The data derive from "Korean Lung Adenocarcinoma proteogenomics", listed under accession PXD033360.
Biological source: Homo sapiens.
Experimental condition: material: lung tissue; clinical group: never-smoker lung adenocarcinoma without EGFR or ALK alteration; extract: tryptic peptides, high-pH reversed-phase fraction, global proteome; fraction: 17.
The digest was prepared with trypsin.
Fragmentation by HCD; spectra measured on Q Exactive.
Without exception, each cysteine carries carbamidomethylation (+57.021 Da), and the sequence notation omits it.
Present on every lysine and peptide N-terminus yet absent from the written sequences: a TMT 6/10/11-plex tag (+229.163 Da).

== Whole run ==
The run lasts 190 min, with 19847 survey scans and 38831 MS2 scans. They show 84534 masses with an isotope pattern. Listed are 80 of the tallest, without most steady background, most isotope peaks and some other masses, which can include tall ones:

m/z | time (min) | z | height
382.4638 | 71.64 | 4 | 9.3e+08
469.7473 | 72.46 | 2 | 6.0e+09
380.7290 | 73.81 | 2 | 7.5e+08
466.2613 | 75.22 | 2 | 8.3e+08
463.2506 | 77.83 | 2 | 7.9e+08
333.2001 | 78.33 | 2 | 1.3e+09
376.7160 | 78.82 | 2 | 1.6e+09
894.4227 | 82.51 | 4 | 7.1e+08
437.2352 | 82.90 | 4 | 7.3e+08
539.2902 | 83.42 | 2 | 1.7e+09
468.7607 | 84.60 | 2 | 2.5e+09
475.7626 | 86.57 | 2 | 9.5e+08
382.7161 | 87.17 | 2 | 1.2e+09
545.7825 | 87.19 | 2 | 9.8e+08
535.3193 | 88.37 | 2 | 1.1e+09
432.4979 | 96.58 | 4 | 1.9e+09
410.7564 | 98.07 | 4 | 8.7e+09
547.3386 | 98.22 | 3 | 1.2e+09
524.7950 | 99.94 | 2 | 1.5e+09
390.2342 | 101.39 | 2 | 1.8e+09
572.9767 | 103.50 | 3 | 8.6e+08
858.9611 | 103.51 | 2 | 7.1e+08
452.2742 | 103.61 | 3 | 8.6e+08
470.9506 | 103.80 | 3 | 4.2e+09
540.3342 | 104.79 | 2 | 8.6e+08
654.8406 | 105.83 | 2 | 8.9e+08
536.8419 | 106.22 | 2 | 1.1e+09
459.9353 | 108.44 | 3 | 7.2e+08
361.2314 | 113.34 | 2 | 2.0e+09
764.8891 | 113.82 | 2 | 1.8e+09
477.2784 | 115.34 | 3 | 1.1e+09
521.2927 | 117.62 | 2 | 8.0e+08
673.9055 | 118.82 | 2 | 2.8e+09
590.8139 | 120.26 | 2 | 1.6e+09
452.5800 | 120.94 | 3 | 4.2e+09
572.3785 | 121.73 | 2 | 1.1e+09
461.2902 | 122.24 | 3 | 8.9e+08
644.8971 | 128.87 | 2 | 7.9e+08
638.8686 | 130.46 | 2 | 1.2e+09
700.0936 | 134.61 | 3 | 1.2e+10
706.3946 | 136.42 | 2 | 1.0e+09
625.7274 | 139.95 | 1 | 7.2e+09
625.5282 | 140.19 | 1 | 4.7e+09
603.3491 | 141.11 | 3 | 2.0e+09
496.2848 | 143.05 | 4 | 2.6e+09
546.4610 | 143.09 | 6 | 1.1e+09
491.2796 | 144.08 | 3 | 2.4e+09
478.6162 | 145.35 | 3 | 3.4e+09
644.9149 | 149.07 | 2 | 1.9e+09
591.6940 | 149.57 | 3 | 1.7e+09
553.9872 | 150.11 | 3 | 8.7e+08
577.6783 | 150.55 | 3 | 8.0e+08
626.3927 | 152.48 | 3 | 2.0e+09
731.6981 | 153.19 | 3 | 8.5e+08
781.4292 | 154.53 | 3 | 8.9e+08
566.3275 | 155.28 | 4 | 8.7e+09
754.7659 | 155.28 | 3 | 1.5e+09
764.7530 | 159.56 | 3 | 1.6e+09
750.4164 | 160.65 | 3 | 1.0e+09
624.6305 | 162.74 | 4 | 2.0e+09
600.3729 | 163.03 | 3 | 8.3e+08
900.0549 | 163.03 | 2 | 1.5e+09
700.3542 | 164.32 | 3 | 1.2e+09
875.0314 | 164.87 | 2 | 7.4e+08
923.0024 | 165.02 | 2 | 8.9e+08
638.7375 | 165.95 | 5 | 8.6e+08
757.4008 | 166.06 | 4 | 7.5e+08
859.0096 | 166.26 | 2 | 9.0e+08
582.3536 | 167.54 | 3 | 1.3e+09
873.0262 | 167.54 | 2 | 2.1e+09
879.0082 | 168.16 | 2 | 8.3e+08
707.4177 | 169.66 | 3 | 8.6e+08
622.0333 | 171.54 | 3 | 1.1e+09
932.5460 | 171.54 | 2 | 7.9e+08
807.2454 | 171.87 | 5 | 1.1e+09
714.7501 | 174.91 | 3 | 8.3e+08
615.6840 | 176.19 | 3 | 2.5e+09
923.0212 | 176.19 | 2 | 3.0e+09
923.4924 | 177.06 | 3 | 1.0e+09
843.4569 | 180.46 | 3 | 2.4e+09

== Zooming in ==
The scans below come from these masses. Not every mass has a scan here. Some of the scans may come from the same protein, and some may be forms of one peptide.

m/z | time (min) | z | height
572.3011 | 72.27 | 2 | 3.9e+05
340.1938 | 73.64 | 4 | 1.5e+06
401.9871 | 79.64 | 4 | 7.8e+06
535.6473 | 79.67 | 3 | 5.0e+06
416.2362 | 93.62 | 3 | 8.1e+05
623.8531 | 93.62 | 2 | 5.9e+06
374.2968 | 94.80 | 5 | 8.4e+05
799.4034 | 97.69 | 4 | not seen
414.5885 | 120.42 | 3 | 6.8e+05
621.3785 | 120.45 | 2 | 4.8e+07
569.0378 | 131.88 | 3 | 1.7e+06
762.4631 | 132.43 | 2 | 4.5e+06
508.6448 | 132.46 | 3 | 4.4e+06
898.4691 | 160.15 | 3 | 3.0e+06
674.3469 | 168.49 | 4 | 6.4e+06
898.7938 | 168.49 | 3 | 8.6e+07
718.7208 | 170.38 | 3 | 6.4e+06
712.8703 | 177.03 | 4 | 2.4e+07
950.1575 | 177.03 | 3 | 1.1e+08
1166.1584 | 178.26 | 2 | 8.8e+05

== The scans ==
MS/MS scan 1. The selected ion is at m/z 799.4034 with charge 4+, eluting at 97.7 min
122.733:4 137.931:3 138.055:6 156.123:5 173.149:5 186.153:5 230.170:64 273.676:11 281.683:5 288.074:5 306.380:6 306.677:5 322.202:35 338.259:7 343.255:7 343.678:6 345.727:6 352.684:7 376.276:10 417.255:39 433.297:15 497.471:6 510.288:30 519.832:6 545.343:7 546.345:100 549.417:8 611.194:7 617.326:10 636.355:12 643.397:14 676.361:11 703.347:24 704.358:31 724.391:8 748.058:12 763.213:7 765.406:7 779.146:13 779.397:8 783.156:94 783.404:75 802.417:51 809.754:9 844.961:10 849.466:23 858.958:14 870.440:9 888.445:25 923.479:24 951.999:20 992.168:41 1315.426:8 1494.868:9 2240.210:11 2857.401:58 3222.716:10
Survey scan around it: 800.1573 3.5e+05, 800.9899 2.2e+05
Proposed peptides:
#1 LCNSPSPQM(ox)N(deam)GKPCEGEARETK | 60%
#2 LCNSPSPQM(ox)NGKPCEGEARETK selected as M+1 | 20%
The 1 Da shift has two readings: isotope or deamidation.
Source protein: Thrombospondin-1 (THBS1, P07996), if the peptide is right
Labelled peaks (top candidate): 230.170 is intact tag; 343.255 is b1; 376.276 is y1; 417.255 is y5²⁺; 510.288 is y7²⁺; 617.326 is b3; 676.361 is a4; 703.347 is y10²⁺; 704.358 is b4; 783.404 is b5-H2O; 870.440 is b6-H2O; 888.445 is b6

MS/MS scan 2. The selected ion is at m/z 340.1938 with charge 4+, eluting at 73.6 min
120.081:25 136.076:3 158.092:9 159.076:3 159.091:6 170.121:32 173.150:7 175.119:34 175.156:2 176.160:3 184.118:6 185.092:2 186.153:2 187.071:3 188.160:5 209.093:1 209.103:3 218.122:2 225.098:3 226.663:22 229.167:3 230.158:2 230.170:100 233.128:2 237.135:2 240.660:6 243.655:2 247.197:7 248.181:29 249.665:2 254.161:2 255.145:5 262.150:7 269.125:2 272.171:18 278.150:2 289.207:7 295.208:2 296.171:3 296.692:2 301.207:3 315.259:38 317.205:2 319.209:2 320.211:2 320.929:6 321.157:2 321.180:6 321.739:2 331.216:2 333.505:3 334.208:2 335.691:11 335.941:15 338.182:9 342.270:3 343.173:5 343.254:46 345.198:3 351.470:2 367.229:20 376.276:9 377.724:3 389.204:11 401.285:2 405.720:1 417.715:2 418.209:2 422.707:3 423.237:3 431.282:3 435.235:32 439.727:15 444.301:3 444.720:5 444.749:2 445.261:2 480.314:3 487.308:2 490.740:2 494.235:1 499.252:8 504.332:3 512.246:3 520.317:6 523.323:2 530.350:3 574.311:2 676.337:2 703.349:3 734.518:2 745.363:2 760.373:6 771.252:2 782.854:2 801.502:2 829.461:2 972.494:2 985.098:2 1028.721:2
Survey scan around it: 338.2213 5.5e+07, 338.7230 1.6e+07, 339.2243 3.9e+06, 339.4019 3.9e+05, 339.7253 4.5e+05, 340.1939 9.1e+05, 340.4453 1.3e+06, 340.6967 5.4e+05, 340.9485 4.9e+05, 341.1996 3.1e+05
Proposed peptides:
#1 LHTGERPYR | 50%
#2 IHTGERPYR | 50%
These differ only by I and L, which have the same mass.
Source protein: Zinc finger protein 316 (ZNF316, A6NFI3) (or a close relative)
Labelled peaks (top candidate): 136.076 is Imm-Y; 158.092 is y1-NH3; 175.119 is y1; 218.122 is y3²⁺; 230.170 is intact tag; 240.660 is b2²⁺; 296.171 is y4²⁺; 315.259 is a1; 321.157 is y2-NH3; 335.691 is p-H2O⁴⁺; 335.941 is p-NH3⁴⁺; 338.182 is y2; 343.173 is GER internal; 343.254 is b1; 389.204 is y6²⁺; 418.209 is y3-NH3; 435.235 is y3; 439.727 is y7²⁺; 480.314 is b2; 499.252 is y8-H2O²⁺; 574.311 is y4-NH3; 703.349 is y5-NH3; 760.373 is y6-NH3

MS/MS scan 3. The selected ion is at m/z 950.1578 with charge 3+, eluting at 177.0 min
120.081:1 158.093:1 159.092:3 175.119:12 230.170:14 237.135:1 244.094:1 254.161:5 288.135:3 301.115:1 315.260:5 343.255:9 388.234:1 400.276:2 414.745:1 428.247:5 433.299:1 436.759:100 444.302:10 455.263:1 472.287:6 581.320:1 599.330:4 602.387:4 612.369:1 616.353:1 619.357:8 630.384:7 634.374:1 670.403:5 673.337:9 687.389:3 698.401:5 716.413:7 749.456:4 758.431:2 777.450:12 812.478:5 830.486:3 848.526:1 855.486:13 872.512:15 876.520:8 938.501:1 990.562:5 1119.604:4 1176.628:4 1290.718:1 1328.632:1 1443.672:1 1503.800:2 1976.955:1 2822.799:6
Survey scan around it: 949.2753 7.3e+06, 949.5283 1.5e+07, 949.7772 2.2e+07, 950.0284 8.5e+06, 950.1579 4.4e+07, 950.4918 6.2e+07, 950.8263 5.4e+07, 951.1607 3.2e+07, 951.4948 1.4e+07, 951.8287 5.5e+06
Proposed peptides:
#1 LTWFVNEGLVDGWDDPRFPTVR | 99%
Source protein: Bifunctional glutamate/proline--tRNA ligase (EPRS1, P07814)
Labelled peaks: 120.081 is Imm-F; 158.093 is y1-NH3; 159.092 is Imm-W; 175.119 is y1; 230.170 is intact tag; 244.094 is NE internal; 254.161 is PR internal; 288.135 is TW internal; 301.115 is NEG internal; 315.260 is a1; 343.255 is b1; 388.234 is y6²⁺; 428.247 is y7-NH3²⁺; 436.759 is y7²⁺; 444.302 is b2; 455.263 is y4-NH3; 472.287 is y4; 599.330 is PRFPT internal; 602.387 is a3; 612.369 is b3-H2O; 619.357 is y5; 630.384 is b3; 673.337 is y11²⁺; 698.401 is PRFPTV internal; 749.456 is a4; 758.431 is y6-NH3; 777.450 is b4; 848.526 is a5; 855.486 is y7-NH3; 872.512 is y7; 876.520 is b5; 990.562 is b6; 1119.604 is b7; 1176.628 is b8; 1328.632 is y11-NH3; 1443.672 is y12-NH3; 1503.800 is b11; 1976.955 is b15

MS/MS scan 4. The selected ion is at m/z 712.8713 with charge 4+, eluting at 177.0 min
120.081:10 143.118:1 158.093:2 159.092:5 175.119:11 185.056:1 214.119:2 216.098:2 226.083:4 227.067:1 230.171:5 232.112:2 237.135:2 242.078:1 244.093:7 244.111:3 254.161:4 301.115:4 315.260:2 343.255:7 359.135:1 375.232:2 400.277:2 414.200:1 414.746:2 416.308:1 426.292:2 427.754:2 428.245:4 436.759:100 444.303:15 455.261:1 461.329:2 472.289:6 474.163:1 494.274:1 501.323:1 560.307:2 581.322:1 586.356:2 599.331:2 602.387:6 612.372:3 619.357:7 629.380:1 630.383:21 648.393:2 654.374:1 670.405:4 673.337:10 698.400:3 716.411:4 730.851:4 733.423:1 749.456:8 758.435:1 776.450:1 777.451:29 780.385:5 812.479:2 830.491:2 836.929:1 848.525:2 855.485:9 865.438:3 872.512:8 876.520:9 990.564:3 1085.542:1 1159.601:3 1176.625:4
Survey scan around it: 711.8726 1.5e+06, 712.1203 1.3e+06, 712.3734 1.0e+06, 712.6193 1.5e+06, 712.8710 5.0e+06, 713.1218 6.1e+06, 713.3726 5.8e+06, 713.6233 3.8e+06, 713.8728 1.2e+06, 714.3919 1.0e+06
The same neutral mass as scan 3, in a different charge state and at about the same time. Shared peaks include that scan's b6, b8, y1, y4, y5, y7, y7²⁺ and y11²⁺.
Proposed peptides:
#1 LTWFVNEGLVDGWDDPRFPTVR | 99%
Source protein: Bifunctional glutamate/proline--tRNA ligase (EPRS1, P07814)
Labelled peaks: 120.081 is Imm-F; 158.093 is y1-NH3; 159.092 is Imm-W; 175.119 is y1; 214.119 is VN internal; 216.098 is NE-CO internal; 226.083 is NE-H2O internal; 230.171 is intact tag; 244.093 is NE internal; 254.161 is PR internal; 301.115 is NEG internal; 315.260 is a1; 343.255 is b1; 359.135 is DGW internal; 375.232 is y3; 414.200 is NEGL internal; 416.308 is a2; 426.292 is b2-H2O; 427.754 is y7-H2O²⁺; 428.245 is y7-NH3²⁺; 436.759 is y7²⁺; 444.303 is b2; 455.261 is y4-NH3; 472.289 is y4; 474.163 is DGWD internal; 494.274 is y8²⁺; 599.331 is PRFPT internal; 602.387 is a3; 612.372 is b3-H2O; 619.357 is y5; 630.383 is b3; 673.337 is y11²⁺; 698.400 is PRFPTV internal; 730.851 is y12²⁺; 749.456 is a4; 758.435 is y6-NH3; 777.451 is b4; 780.385 is y13²⁺; 836.929 is y14²⁺; 848.525 is a5; 855.485 is y7-NH3; 865.438 is y15²⁺; 872.512 is y7; 876.520 is b5; 990.564 is b6; 1085.542 is y9-NH3; 1159.601 is b8-NH3; 1176.625 is b8

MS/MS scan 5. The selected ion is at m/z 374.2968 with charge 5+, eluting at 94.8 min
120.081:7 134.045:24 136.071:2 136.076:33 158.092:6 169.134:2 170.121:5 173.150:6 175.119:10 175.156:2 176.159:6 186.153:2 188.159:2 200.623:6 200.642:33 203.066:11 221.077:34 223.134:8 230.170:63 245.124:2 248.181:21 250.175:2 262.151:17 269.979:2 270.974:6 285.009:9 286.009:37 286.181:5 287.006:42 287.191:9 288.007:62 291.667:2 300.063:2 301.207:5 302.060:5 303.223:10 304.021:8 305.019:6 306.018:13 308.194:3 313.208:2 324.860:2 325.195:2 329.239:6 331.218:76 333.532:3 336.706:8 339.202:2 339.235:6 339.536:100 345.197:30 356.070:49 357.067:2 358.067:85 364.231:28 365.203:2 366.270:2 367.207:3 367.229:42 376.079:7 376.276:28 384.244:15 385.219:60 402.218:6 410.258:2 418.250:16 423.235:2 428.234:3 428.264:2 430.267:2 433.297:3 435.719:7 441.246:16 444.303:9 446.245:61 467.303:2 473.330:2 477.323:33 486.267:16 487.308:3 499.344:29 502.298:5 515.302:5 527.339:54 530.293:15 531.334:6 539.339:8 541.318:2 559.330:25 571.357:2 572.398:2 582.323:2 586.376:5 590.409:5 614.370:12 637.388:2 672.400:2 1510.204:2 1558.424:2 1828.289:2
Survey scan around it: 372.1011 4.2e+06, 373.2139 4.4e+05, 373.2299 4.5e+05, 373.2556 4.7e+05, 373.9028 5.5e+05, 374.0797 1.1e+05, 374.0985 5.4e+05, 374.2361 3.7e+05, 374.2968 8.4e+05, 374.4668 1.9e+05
Proposed peptides: no reliable match

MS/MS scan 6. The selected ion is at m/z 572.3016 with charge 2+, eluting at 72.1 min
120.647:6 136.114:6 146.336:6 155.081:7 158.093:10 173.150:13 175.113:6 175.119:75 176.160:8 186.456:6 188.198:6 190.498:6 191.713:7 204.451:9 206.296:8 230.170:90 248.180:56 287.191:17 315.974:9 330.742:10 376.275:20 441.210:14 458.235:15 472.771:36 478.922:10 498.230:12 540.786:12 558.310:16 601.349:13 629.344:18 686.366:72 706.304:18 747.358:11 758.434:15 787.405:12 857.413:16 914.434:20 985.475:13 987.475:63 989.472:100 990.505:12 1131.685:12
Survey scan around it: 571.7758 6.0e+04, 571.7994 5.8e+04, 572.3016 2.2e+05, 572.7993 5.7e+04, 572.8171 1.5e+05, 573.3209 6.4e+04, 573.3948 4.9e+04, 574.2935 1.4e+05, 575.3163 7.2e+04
Proposed peptides:
#1 GPSSAGPGER | 80%
Source protein: Zinc finger protein 316 (ZNF316, A6NFI3), if the peptide is right
Labelled peaks: 158.093 is y1-NH3; 175.119 is y1; 230.170 is intact tag; 287.191 is b1; 441.210 is y4-NH3; 458.235 is y4; 498.230 is y5-NH3; 558.310 is b4; 601.349 is a5; 629.344 is b5; 686.366 is b6; 857.413 is y9

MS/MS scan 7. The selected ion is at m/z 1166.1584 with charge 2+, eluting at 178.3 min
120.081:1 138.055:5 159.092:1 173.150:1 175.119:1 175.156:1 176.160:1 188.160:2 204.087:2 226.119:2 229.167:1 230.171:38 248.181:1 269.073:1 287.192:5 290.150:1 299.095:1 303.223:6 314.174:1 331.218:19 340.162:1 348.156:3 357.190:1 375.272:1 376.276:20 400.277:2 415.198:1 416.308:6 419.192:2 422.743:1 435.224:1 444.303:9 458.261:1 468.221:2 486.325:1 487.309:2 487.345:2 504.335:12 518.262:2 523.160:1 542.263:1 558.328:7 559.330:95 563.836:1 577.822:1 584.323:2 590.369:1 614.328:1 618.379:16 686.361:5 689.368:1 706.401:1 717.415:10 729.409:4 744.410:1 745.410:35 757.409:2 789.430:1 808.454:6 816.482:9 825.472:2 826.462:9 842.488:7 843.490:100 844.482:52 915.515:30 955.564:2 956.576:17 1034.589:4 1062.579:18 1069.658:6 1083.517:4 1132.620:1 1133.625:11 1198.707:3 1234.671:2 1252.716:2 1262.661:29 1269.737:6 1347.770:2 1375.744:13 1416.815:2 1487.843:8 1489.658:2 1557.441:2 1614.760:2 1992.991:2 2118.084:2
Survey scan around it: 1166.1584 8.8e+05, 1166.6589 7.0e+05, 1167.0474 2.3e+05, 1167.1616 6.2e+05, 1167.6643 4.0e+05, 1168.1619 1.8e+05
Proposed peptides:
#1 TIDWVAFAEIIPQNQK | 99%
Source protein: ATP synthase peripheral stalk subunit d, mitochondrial (ATP5PD, O75947)
Labelled peaks: 120.081 is Imm-F; 159.092 is Imm-W; 226.119 is PQ internal; 230.171 is intact tag; 290.150 is AFA internal; 303.223 is a1; 314.174 is AEI internal; 331.218 is b1; 340.162 is PQN internal; 348.156 is FAE internal; 357.190 is WVA internal; 376.276 is y1; 415.198 is IDW internal; 416.308 is a2; 419.192 is AFAE internal; 444.303 is b2; 468.221 is PQNQ internal; 486.325 is y2-H2O; 487.309 is y2-NH3; 504.335 is y2; 559.330 is b3; 618.379 is y3; 717.415 is a4; 729.409 is y4-NH3; 745.410 is b4; 816.482 is a5; 826.462 is b5-H2O; 843.490 is y5; 844.482 is b5; 915.515 is b6; 956.576 is y6; 1034.589 is a7; 1062.579 is b7; 1069.658 is y7; 1133.625 is b8; 1198.707 is y8; 1234.671 is a9; 1252.716 is y9-NH3; 1262.661 is b9; 1269.737 is y9; 1375.744 is b10; 1416.815 is y10; 1487.843 is y11

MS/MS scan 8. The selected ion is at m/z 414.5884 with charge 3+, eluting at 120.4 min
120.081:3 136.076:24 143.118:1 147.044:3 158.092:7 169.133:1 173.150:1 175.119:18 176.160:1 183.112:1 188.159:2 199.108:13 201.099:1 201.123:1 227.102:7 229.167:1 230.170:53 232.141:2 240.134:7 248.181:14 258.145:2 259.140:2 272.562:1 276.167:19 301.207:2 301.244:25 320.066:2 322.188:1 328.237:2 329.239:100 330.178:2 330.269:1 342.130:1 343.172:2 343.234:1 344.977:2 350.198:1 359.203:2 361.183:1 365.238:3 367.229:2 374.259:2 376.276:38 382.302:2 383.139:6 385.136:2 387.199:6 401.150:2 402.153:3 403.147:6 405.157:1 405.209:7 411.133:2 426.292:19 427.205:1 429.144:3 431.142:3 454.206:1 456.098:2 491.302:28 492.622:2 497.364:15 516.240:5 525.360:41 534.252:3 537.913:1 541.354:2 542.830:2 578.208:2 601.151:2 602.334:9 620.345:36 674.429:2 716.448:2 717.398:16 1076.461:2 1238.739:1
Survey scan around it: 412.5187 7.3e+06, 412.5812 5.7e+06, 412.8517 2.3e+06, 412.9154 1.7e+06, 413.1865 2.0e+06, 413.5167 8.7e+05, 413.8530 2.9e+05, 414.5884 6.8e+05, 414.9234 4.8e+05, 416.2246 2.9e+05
Proposed peptides:
#1 VPVPEDK | 99%
Source protein: ATP synthase peripheral stalk subunit d, mitochondrial (ATP5PD, O75947)
Labelled peaks: 199.108 is PE-CO internal; 227.102 is PE internal; 230.170 is intact tag; 301.244 is a1; 329.239 is b1; 342.130 is PED internal; 350.198 is y4-H2O²⁺; 359.203 is y4²⁺; 376.276 is y1; 426.292 is b2; 491.302 is y2; 497.364 is a3; 525.360 is b3; 602.334 is y3-H2O; 620.345 is y3; 717.398 is y4

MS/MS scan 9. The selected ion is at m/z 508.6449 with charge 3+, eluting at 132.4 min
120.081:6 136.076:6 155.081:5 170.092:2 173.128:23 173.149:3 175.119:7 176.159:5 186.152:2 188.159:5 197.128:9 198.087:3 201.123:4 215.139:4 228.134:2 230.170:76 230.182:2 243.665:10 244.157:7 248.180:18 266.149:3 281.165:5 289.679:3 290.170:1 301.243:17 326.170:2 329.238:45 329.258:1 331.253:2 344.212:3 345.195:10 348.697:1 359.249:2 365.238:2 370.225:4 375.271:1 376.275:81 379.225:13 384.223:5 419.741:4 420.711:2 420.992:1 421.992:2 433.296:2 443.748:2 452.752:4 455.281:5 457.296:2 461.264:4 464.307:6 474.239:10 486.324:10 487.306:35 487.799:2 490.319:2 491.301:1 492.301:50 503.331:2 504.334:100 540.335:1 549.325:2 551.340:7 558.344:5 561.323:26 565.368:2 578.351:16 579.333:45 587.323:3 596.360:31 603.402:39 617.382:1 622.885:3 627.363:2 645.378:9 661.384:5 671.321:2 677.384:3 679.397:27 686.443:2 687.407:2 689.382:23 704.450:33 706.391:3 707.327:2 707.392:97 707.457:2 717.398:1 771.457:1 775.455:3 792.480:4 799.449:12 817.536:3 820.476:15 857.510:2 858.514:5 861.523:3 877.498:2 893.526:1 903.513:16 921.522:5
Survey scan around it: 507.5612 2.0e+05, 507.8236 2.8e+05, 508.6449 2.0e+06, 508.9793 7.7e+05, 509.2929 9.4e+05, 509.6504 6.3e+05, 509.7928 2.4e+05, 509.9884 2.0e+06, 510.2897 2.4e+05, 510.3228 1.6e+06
Proposed peptides:
#1 VYSQITVQK | 99%
Source protein: Epidermal growth factor receptor kinase substrate 8 (EPS8, Q12929)
Labelled peaks: 136.076 is Imm-Y; 173.128 is TV-CO internal; 197.128 is IT-H2O internal; 201.123 is TV internal; 215.139 is IT internal; 228.134 is VQ internal; 230.170 is intact tag; 244.157 is y2-NH3²⁺; 301.243 is a1; 329.238 is b1; 344.212 is y4-NH3²⁺; 359.249 is y1-NH3; 376.275 is y1; 464.307 is a2; 486.324 is y2-H2O; 487.306 is y2-NH3; 492.301 is b2; 504.334 is y2; 551.340 is a3; 561.323 is b3-H2O; 579.333 is b3; 603.402 is y3; 679.397 is a4; 686.443 is y4-H2O; 689.382 is b4-H2O; 704.450 is y4; 707.392 is b4; 792.480 is a5; 817.536 is y5; 820.476 is b5; 893.526 is a6; 903.513 is b6-H2O; 921.522 is b6

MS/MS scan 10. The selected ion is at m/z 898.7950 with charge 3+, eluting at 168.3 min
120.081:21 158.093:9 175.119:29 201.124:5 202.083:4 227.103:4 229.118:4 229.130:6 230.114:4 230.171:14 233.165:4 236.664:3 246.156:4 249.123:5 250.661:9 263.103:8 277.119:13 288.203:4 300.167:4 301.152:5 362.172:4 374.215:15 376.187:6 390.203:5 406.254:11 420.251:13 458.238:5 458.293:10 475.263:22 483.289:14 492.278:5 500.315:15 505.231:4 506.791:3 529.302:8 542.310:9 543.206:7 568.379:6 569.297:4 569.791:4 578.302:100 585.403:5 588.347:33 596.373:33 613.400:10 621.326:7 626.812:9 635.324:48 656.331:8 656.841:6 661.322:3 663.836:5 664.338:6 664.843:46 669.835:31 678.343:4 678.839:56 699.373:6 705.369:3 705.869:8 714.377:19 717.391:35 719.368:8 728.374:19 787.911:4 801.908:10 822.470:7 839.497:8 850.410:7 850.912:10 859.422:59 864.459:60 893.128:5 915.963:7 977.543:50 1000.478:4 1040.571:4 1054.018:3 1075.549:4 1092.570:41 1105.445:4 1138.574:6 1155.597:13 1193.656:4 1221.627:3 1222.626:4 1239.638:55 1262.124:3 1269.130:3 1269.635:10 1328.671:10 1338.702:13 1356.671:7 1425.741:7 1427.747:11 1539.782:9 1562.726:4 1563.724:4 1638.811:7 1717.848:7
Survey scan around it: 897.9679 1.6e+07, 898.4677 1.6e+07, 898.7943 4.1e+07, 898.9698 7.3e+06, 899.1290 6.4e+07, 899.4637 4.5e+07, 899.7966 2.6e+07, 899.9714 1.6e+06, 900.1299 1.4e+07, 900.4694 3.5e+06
Proposed peptides:
#1 NRIPESGGDNSVFDIFELTGAAR | 99%
Source protein: Thrombospondin-1 (THBS1, P07996)
Labelled peaks: 120.081 is Imm-F; 158.093 is y1-NH3; 175.119 is y1; 201.124 is DI-CO internal; 202.083 is NS internal; 227.103 is PE internal; 229.118 is DI internal; 229.130 is y2-NH3; 230.114 is TGA internal; 230.171 is intact tag; 246.156 is y2; 249.123 is FE-CO internal; 250.661 is b2²⁺; 263.103 is FD internal; 277.119 is FE internal; 300.167 is y3-NH3; 301.152 is NSV internal; 362.172 is VFD internal; 374.215 is y4; 376.187 is FDI internal; 390.203 is IFE internal; 420.251 is b5²⁺; 458.238 is y5-NH3; 475.263 is y5; 483.289 is b2-NH3; 492.278 is b7²⁺; 500.315 is b2; 505.231 is DIFE internal; 543.206 is PESGGD internal; 569.297 is b9-H2O²⁺; 569.791 is b9-NH3²⁺; 578.302 is b9²⁺; 585.403 is a3; 588.347 is y6; 596.373 is b3-NH3; 613.400 is b3; 626.812 is b10-NH3²⁺; 635.324 is b10²⁺; 669.835 is b11-H2O²⁺; 678.839 is b11²⁺; 699.373 is y7-H2O; 717.391 is y7; 719.368 is b12-H2O²⁺; 728.374 is b12²⁺; 801.908 is b13²⁺; 822.470 is b5-NH3; 839.497 is b5; 850.410 is b14-H2O²⁺; 850.912 is b14-NH3²⁺; 859.422 is b14²⁺; 864.459 is y8; 893.128 is p-NH3³⁺; 915.963 is b15²⁺; 977.543 is y9; 1040.571 is b8; 1054.018 is b17²⁺; 1075.549 is y10-NH3; 1092.570 is y10; 1138.574 is b9-NH3; 1155.597 is b9; 1221.627 is y11-H2O; 1222.626 is y11-H2O iso1; 1239.638 is y11; 1269.635 is b10; 1328.671 is a11; 1338.702 is y12; 1356.671 is b11; 1425.741 is y13; 1539.782 is y14; 1717.848 is b14

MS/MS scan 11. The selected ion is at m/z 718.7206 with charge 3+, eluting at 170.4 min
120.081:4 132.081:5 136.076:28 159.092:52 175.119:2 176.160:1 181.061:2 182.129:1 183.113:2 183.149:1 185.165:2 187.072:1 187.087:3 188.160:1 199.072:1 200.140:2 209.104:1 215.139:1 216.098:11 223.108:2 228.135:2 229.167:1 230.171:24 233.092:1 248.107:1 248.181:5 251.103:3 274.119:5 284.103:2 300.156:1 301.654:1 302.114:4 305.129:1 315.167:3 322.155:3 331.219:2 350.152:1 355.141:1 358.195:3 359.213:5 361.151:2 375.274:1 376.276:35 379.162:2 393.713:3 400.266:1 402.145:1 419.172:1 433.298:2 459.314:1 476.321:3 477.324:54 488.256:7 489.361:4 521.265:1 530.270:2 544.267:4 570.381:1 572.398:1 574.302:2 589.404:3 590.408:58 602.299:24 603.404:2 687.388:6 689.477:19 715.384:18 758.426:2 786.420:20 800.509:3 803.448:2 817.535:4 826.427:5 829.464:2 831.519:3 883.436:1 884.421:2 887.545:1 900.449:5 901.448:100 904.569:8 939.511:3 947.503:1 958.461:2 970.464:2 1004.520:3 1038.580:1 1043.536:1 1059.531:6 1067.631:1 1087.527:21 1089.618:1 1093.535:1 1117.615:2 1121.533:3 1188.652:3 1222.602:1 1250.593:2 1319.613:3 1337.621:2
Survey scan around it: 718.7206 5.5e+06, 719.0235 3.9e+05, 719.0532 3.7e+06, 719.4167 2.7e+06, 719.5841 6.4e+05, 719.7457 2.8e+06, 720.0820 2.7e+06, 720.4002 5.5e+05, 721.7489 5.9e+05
Proposed peptides:
#1 EENLADWYSQVITK | 99%
Source protein: Bifunctional glutamate/proline--tRNA ligase (EPRS1, P07814)
Labelled peaks: 136.076 is Imm-Y; 159.092 is Imm-W; 187.072 is AD internal; 200.140 is NL-CO internal; 215.139 is IT internal; 216.098 is SQ internal; 223.108 is YS-CO internal; 228.135 is NL internal; 230.171 is intact tag; 233.092 is YS-H2O internal; 251.103 is YS internal; 274.119 is DW-CO internal; 300.156 is LAD internal; 302.114 is DW internal; 315.167 is SQV internal; 322.155 is WY-CO internal; 331.219 is a1; 350.152 is WY internal; 359.213 is b1; 361.151 is YSQ-H2O internal; 376.276 is y1; 379.162 is YSQ internal; 400.266 is y5-H2O²⁺; 459.314 is y2-H2O; 477.324 is y2; 488.256 is b2; 572.398 is y3-H2O; 574.302 is a3; 590.408 is y3; 602.299 is b3; 687.388 is a4; 689.477 is y4; 715.384 is b4; 758.426 is a5; 786.420 is b5; 800.509 is y5-NH3; 817.535 is y5; 883.436 is b6-H2O; 884.421 is b6-NH3; 887.545 is y6-NH3; 901.448 is b6; 904.569 is y6; 1059.531 is a7; 1067.631 is y7; 1087.527 is b7; 1222.602 is a8; 1250.593 is b8; 1319.613 is b9-H2O; 1337.621 is b9

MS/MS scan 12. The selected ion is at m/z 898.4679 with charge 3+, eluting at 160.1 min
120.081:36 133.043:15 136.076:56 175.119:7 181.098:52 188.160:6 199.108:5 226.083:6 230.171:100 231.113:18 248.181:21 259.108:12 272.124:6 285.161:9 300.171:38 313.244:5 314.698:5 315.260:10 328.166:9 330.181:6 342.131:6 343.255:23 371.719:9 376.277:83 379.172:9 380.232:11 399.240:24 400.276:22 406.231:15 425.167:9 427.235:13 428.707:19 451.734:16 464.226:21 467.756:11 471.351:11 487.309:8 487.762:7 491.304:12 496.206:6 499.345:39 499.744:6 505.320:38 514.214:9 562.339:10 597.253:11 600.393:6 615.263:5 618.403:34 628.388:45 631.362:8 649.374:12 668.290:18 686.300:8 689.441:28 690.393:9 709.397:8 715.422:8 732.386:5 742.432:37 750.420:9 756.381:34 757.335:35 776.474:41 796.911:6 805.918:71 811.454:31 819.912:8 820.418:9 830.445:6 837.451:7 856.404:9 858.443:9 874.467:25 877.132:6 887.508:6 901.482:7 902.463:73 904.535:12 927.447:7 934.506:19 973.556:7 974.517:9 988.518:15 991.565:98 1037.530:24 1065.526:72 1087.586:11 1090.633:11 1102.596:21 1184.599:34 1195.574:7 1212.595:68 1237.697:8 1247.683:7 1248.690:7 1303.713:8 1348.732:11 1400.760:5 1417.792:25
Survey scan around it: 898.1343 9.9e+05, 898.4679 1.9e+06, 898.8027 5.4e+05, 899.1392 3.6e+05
Proposed peptides:
#1 LGVENCYFPM(ox)FVSQSALEK | 90%
Source protein: Bifunctional glutamate/proline--tRNA ligase (EPRS1, P07814)
Labelled peaks: 120.081 is Imm-F; 133.043 is Imm-C(cam); 136.076 is Imm-Y; 230.171 is intact tag; 315.260 is a1; 343.255 is b1; 376.277 is y1; 400.276 is b2; 471.351 is a3; 487.309 is y2-H2O; 499.345 is b3; 505.320 is y2; 600.393 is y3-H2O; 618.403 is y3; 628.388 is b4; 689.441 is y4; 742.432 is b5; 776.474 is y5; 874.467 is a6; 877.132 is p-CH4SO³⁺; 887.508 is y6-NH3; 902.463 is b6; 904.535 is y6; 973.556 is y7-H2O; 991.565 is y7; 1037.530 is a7; 1065.526 is b7; 1090.633 is y8; 1184.599 is a8; 1195.574 is b8-NH3; 1212.595 is b8; 1237.697 is y9; 1417.792 is y11-CH4SO

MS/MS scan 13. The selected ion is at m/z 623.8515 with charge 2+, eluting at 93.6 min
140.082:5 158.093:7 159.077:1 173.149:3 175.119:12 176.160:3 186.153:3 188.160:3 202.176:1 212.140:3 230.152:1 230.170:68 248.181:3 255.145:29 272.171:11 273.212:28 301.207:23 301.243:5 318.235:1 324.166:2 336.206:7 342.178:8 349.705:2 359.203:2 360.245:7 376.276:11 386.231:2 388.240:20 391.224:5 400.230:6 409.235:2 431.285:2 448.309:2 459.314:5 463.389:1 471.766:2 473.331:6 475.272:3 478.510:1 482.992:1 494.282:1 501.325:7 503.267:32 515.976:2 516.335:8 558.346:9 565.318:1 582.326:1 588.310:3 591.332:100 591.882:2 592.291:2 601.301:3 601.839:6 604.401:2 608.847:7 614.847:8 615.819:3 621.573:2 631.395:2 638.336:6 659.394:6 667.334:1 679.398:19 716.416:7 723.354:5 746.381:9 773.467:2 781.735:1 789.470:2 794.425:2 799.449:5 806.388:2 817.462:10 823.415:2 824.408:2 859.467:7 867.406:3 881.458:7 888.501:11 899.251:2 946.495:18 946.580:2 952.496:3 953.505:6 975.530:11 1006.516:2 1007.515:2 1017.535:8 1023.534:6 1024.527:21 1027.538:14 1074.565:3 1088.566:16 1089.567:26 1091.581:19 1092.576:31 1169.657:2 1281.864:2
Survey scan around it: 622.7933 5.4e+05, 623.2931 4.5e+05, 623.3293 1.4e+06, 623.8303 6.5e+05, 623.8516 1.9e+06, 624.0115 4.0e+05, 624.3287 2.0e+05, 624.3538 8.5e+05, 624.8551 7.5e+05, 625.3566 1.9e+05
Proposed peptides:
#1 ASLGTGTASPR | 99%
Source protein: Bridging integrator 2 (BIN2, Q9UBW5)
Labelled peaks: 158.093 is y1-NH3; 175.119 is y1; 230.170 is intact tag; 255.145 is y2-NH3; 272.171 is y2; 273.212 is a1; 301.207 is b1; 342.178 is y3-NH3; 359.203 is y3; 360.245 is a2; 388.240 is b2; 473.331 is a3; 501.325 is b3; 558.346 is b4; 588.310 is y6; 614.847 is p-H2O²⁺; 631.395 is a5; 659.394 is b5; 716.416 is b6; 746.381 is y8; 789.470 is a7; 799.449 is b7-H2O; 817.462 is b7; 859.467 is y9; 888.501 is b8; 946.495 is y10; 975.530 is b9

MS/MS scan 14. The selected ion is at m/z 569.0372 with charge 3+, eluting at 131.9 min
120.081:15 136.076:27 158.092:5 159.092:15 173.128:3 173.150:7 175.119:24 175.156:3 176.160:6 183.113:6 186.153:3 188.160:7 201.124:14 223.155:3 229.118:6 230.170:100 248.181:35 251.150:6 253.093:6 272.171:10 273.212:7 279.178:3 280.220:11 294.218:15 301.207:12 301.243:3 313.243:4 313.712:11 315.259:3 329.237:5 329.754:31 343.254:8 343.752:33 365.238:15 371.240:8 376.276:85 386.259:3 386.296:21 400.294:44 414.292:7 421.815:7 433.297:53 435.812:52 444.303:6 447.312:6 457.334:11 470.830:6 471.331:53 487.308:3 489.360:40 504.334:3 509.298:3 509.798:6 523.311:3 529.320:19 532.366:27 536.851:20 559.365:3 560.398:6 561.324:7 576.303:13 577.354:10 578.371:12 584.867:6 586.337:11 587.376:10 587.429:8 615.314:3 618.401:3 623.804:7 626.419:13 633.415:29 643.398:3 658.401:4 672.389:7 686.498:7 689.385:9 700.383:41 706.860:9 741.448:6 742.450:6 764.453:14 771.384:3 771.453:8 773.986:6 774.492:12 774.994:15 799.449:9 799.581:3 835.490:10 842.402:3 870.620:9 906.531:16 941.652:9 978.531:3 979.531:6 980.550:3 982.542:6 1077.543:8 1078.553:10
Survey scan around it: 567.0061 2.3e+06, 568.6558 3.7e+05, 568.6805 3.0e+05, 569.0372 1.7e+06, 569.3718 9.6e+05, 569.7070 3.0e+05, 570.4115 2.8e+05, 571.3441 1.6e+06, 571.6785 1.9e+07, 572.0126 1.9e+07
Proposed peptides:
#1 KVIAAMTVGK | 99%
Source protein: AP-2 complex subunit beta (AP2B1, P63010)
Labelled peaks: 230.170 is intact tag; 294.218 is b1²⁺; 343.752 is b2²⁺; 376.276 is y1; 400.294 is b3²⁺; 433.297 is y2; 435.812 is b4²⁺; 471.331 is b5²⁺; 532.366 is y3; 536.851 is b6²⁺; 578.371 is b7-H2O²⁺; 587.376 is b7²⁺; 587.429 is b1; 633.415 is y4; 686.498 is b2; 764.453 is y5; 799.581 is b3; 835.490 is y6; 870.620 is b4; 906.531 is y7; 941.652 is b5

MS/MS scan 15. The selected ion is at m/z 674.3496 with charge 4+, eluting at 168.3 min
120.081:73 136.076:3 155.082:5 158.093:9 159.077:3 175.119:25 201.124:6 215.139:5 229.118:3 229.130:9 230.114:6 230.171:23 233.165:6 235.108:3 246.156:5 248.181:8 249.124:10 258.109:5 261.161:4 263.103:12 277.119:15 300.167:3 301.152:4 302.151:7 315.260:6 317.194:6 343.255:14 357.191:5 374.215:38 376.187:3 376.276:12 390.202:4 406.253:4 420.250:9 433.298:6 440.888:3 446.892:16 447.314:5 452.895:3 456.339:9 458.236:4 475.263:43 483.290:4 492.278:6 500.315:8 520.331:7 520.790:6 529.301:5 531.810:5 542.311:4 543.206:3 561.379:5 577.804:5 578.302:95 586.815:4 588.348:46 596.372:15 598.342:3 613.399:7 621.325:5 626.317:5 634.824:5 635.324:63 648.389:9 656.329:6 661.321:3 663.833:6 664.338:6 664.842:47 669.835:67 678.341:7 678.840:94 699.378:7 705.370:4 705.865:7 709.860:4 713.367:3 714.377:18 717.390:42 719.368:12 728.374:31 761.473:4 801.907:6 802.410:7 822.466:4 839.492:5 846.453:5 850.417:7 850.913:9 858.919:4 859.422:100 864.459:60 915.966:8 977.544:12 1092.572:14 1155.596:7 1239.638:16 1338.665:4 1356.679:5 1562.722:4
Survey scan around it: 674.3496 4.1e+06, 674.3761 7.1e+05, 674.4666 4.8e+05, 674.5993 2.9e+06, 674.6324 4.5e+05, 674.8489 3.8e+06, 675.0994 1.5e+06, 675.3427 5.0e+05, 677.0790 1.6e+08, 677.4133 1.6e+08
Same neutral mass as scan 10, in a different charge state and at about the same time. The peaks in common include that scan's y4, y5, y6, y7, y8, y9, y10 and y11.
Proposed peptides:
#1 NRIPESGGDNSVFDIFELTGAAR | 99%
Source protein: Thrombospondin-1 (THBS1, P07996)
Labelled peaks: 120.081 is Imm-F; 158.093 is y1-NH3; 159.077 is TG internal; 175.119 is y1; 201.124 is DI-CO internal; 215.139 is LT internal; 229.118 is DI internal; 229.130 is y2-NH3; 230.114 is TGA internal; 230.171 is intact tag; 233.165 is IF-CO internal; 235.108 is FD-CO internal; 246.156 is y2; 249.124 is FE-CO internal; 261.161 is IF internal; 263.103 is FD internal; 277.119 is FE internal; 300.167 is y3-NH3; 301.152 is NSV internal; 317.194 is y3; 357.191 is y4-NH3; 374.215 is y4; 376.187 is FDI internal; 390.202 is IFE internal; 420.250 is b5²⁺; 458.236 is y5-NH3; 475.263 is y5; 483.290 is b2-NH3; 492.278 is b7²⁺; 500.315 is b2; 520.790 is b8²⁺; 543.206 is PESGGD internal; 578.302 is b9²⁺; 588.348 is y6; 596.372 is b3-NH3; 613.399 is b3; 626.317 is b10-H2O²⁺; 635.324 is b10²⁺; 678.840 is b11²⁺; 699.378 is y7-H2O; 713.367 is y13²⁺; 717.390 is y7; 719.368 is b12-H2O²⁺; 728.374 is b12²⁺; 801.907 is b13²⁺; 802.410 is b13²⁺ iso1; 822.466 is b5-NH3; 839.492 is b5; 846.453 is y8-H2O; 850.417 is b14-H2O²⁺; 850.913 is b14-NH3²⁺; 859.422 is b14²⁺; 864.459 is y8; 915.966 is b15²⁺; 977.544 is y9; 1092.572 is y10; 1155.596 is b9; 1239.638 is y11; 1338.665 is b11-H2O; 1356.679 is b11

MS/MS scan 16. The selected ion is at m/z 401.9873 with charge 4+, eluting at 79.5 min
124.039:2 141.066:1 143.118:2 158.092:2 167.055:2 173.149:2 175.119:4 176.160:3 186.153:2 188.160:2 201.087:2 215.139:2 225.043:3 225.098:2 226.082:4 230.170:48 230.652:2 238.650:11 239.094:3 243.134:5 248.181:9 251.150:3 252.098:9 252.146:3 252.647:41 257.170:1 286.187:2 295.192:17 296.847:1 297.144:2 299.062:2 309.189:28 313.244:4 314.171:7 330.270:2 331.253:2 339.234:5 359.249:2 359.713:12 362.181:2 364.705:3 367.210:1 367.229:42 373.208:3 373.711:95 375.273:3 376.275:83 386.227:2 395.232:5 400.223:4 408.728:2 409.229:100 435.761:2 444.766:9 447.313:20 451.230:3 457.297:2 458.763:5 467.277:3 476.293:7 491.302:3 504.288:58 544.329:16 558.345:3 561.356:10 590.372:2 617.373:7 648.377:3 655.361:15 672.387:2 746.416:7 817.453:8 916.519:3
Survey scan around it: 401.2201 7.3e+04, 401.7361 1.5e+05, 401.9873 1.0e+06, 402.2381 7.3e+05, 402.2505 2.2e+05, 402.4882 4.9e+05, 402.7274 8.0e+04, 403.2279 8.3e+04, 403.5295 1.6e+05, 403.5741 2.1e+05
Proposed peptides:
#1 HHLEAVQNAK | 99%
Source protein: Bridging integrator 2 (BIN2, Q9UBW5)
Labelled peaks: 201.087 is EA internal; 215.139 is LE-CO internal; 230.170 is intact tag; 243.134 is LE internal; 251.150 is HL internal; 252.647 is b2²⁺; 309.189 is b3²⁺; 314.171 is LEA internal; 339.234 is a1; 359.249 is y1-NH3; 364.705 is b4-H2O²⁺; 367.229 is b1; 373.711 is b4²⁺; 376.275 is y1; 400.223 is b5-H2O²⁺; 409.229 is b5²⁺; 447.313 is y2; 451.230 is HLEA internal; 458.763 is b6²⁺; 476.293 is a2; 504.288 is b2; 544.329 is y3-NH3; 561.356 is y3; 617.373 is b3; 672.387 is y4-NH3; 746.416 is b4; 817.453 is b5; 916.519 is b6

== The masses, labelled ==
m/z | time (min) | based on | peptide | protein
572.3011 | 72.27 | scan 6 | GPSSAGPGER (uncertain) | ZNF316, if the peptide is right
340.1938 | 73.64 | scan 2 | LHTGERPYR (I or L uncertain) | ZNF316 (or a close relative)
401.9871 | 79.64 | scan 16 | HHLEAVQNAK | BIN2
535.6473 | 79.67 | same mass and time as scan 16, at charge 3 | HHLEAVQNAK | BIN2
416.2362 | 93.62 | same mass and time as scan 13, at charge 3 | ASLGTGTASPR | BIN2
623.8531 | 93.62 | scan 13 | ASLGTGTASPR | BIN2
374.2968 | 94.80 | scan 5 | no label | -
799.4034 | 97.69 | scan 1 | LCNSPSPQM(ox)N(deam)GKPCEGEARETK (uncertain) | THBS1, if the peptide is right
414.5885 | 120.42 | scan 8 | VPVPEDK | ATP5PD
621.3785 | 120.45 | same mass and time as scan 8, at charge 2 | VPVPEDK | ATP5PD
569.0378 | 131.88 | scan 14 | KVIAAMTVGK | AP2B1
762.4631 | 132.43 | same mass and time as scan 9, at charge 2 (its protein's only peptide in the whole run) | VYSQITVQK | EPS8 (rests on one peptide)
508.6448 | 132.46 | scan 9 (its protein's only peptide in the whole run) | VYSQITVQK | EPS8 (rests on one peptide)
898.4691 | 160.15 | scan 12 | LGVENCYFPM(ox)FVSQSALEK | EPRS1
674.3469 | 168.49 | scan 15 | NRIPESGGDNSVFDIFELTGAAR | THBS1
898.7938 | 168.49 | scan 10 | NRIPESGGDNSVFDIFELTGAAR | THBS1
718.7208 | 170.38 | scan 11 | EENLADWYSQVITK | EPRS1
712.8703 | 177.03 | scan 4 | LTWFVNEGLVDGWDDPRFPTVR | EPRS1
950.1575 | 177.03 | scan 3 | LTWFVNEGLVDGWDDPRFPTVR | EPRS1
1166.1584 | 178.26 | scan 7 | TIDWVAFAEIIPQNQK | ATP5PD

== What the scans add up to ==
- Scans 3, 4, 11 and 12: 3 peptides of Bifunctional glutamate/proline--tRNA ligase (EPRS1, P07814). These scans cover residues 438-459, 1021-1034 and 1071-1089 of its 1512 residues.
- Scans 7 and 8: 2 peptides of ATP synthase peripheral stalk subunit d, mitochondrial (ATP5PD, O75947). These scans cover residues 10-25 and 79-85 of its 161 residues.
- Scans 13 and 16: 2 peptides of Bridging integrator 2 (BIN2, Q9UBW5). These scans cover residues 154-163 and 450-460 of its 565 residues.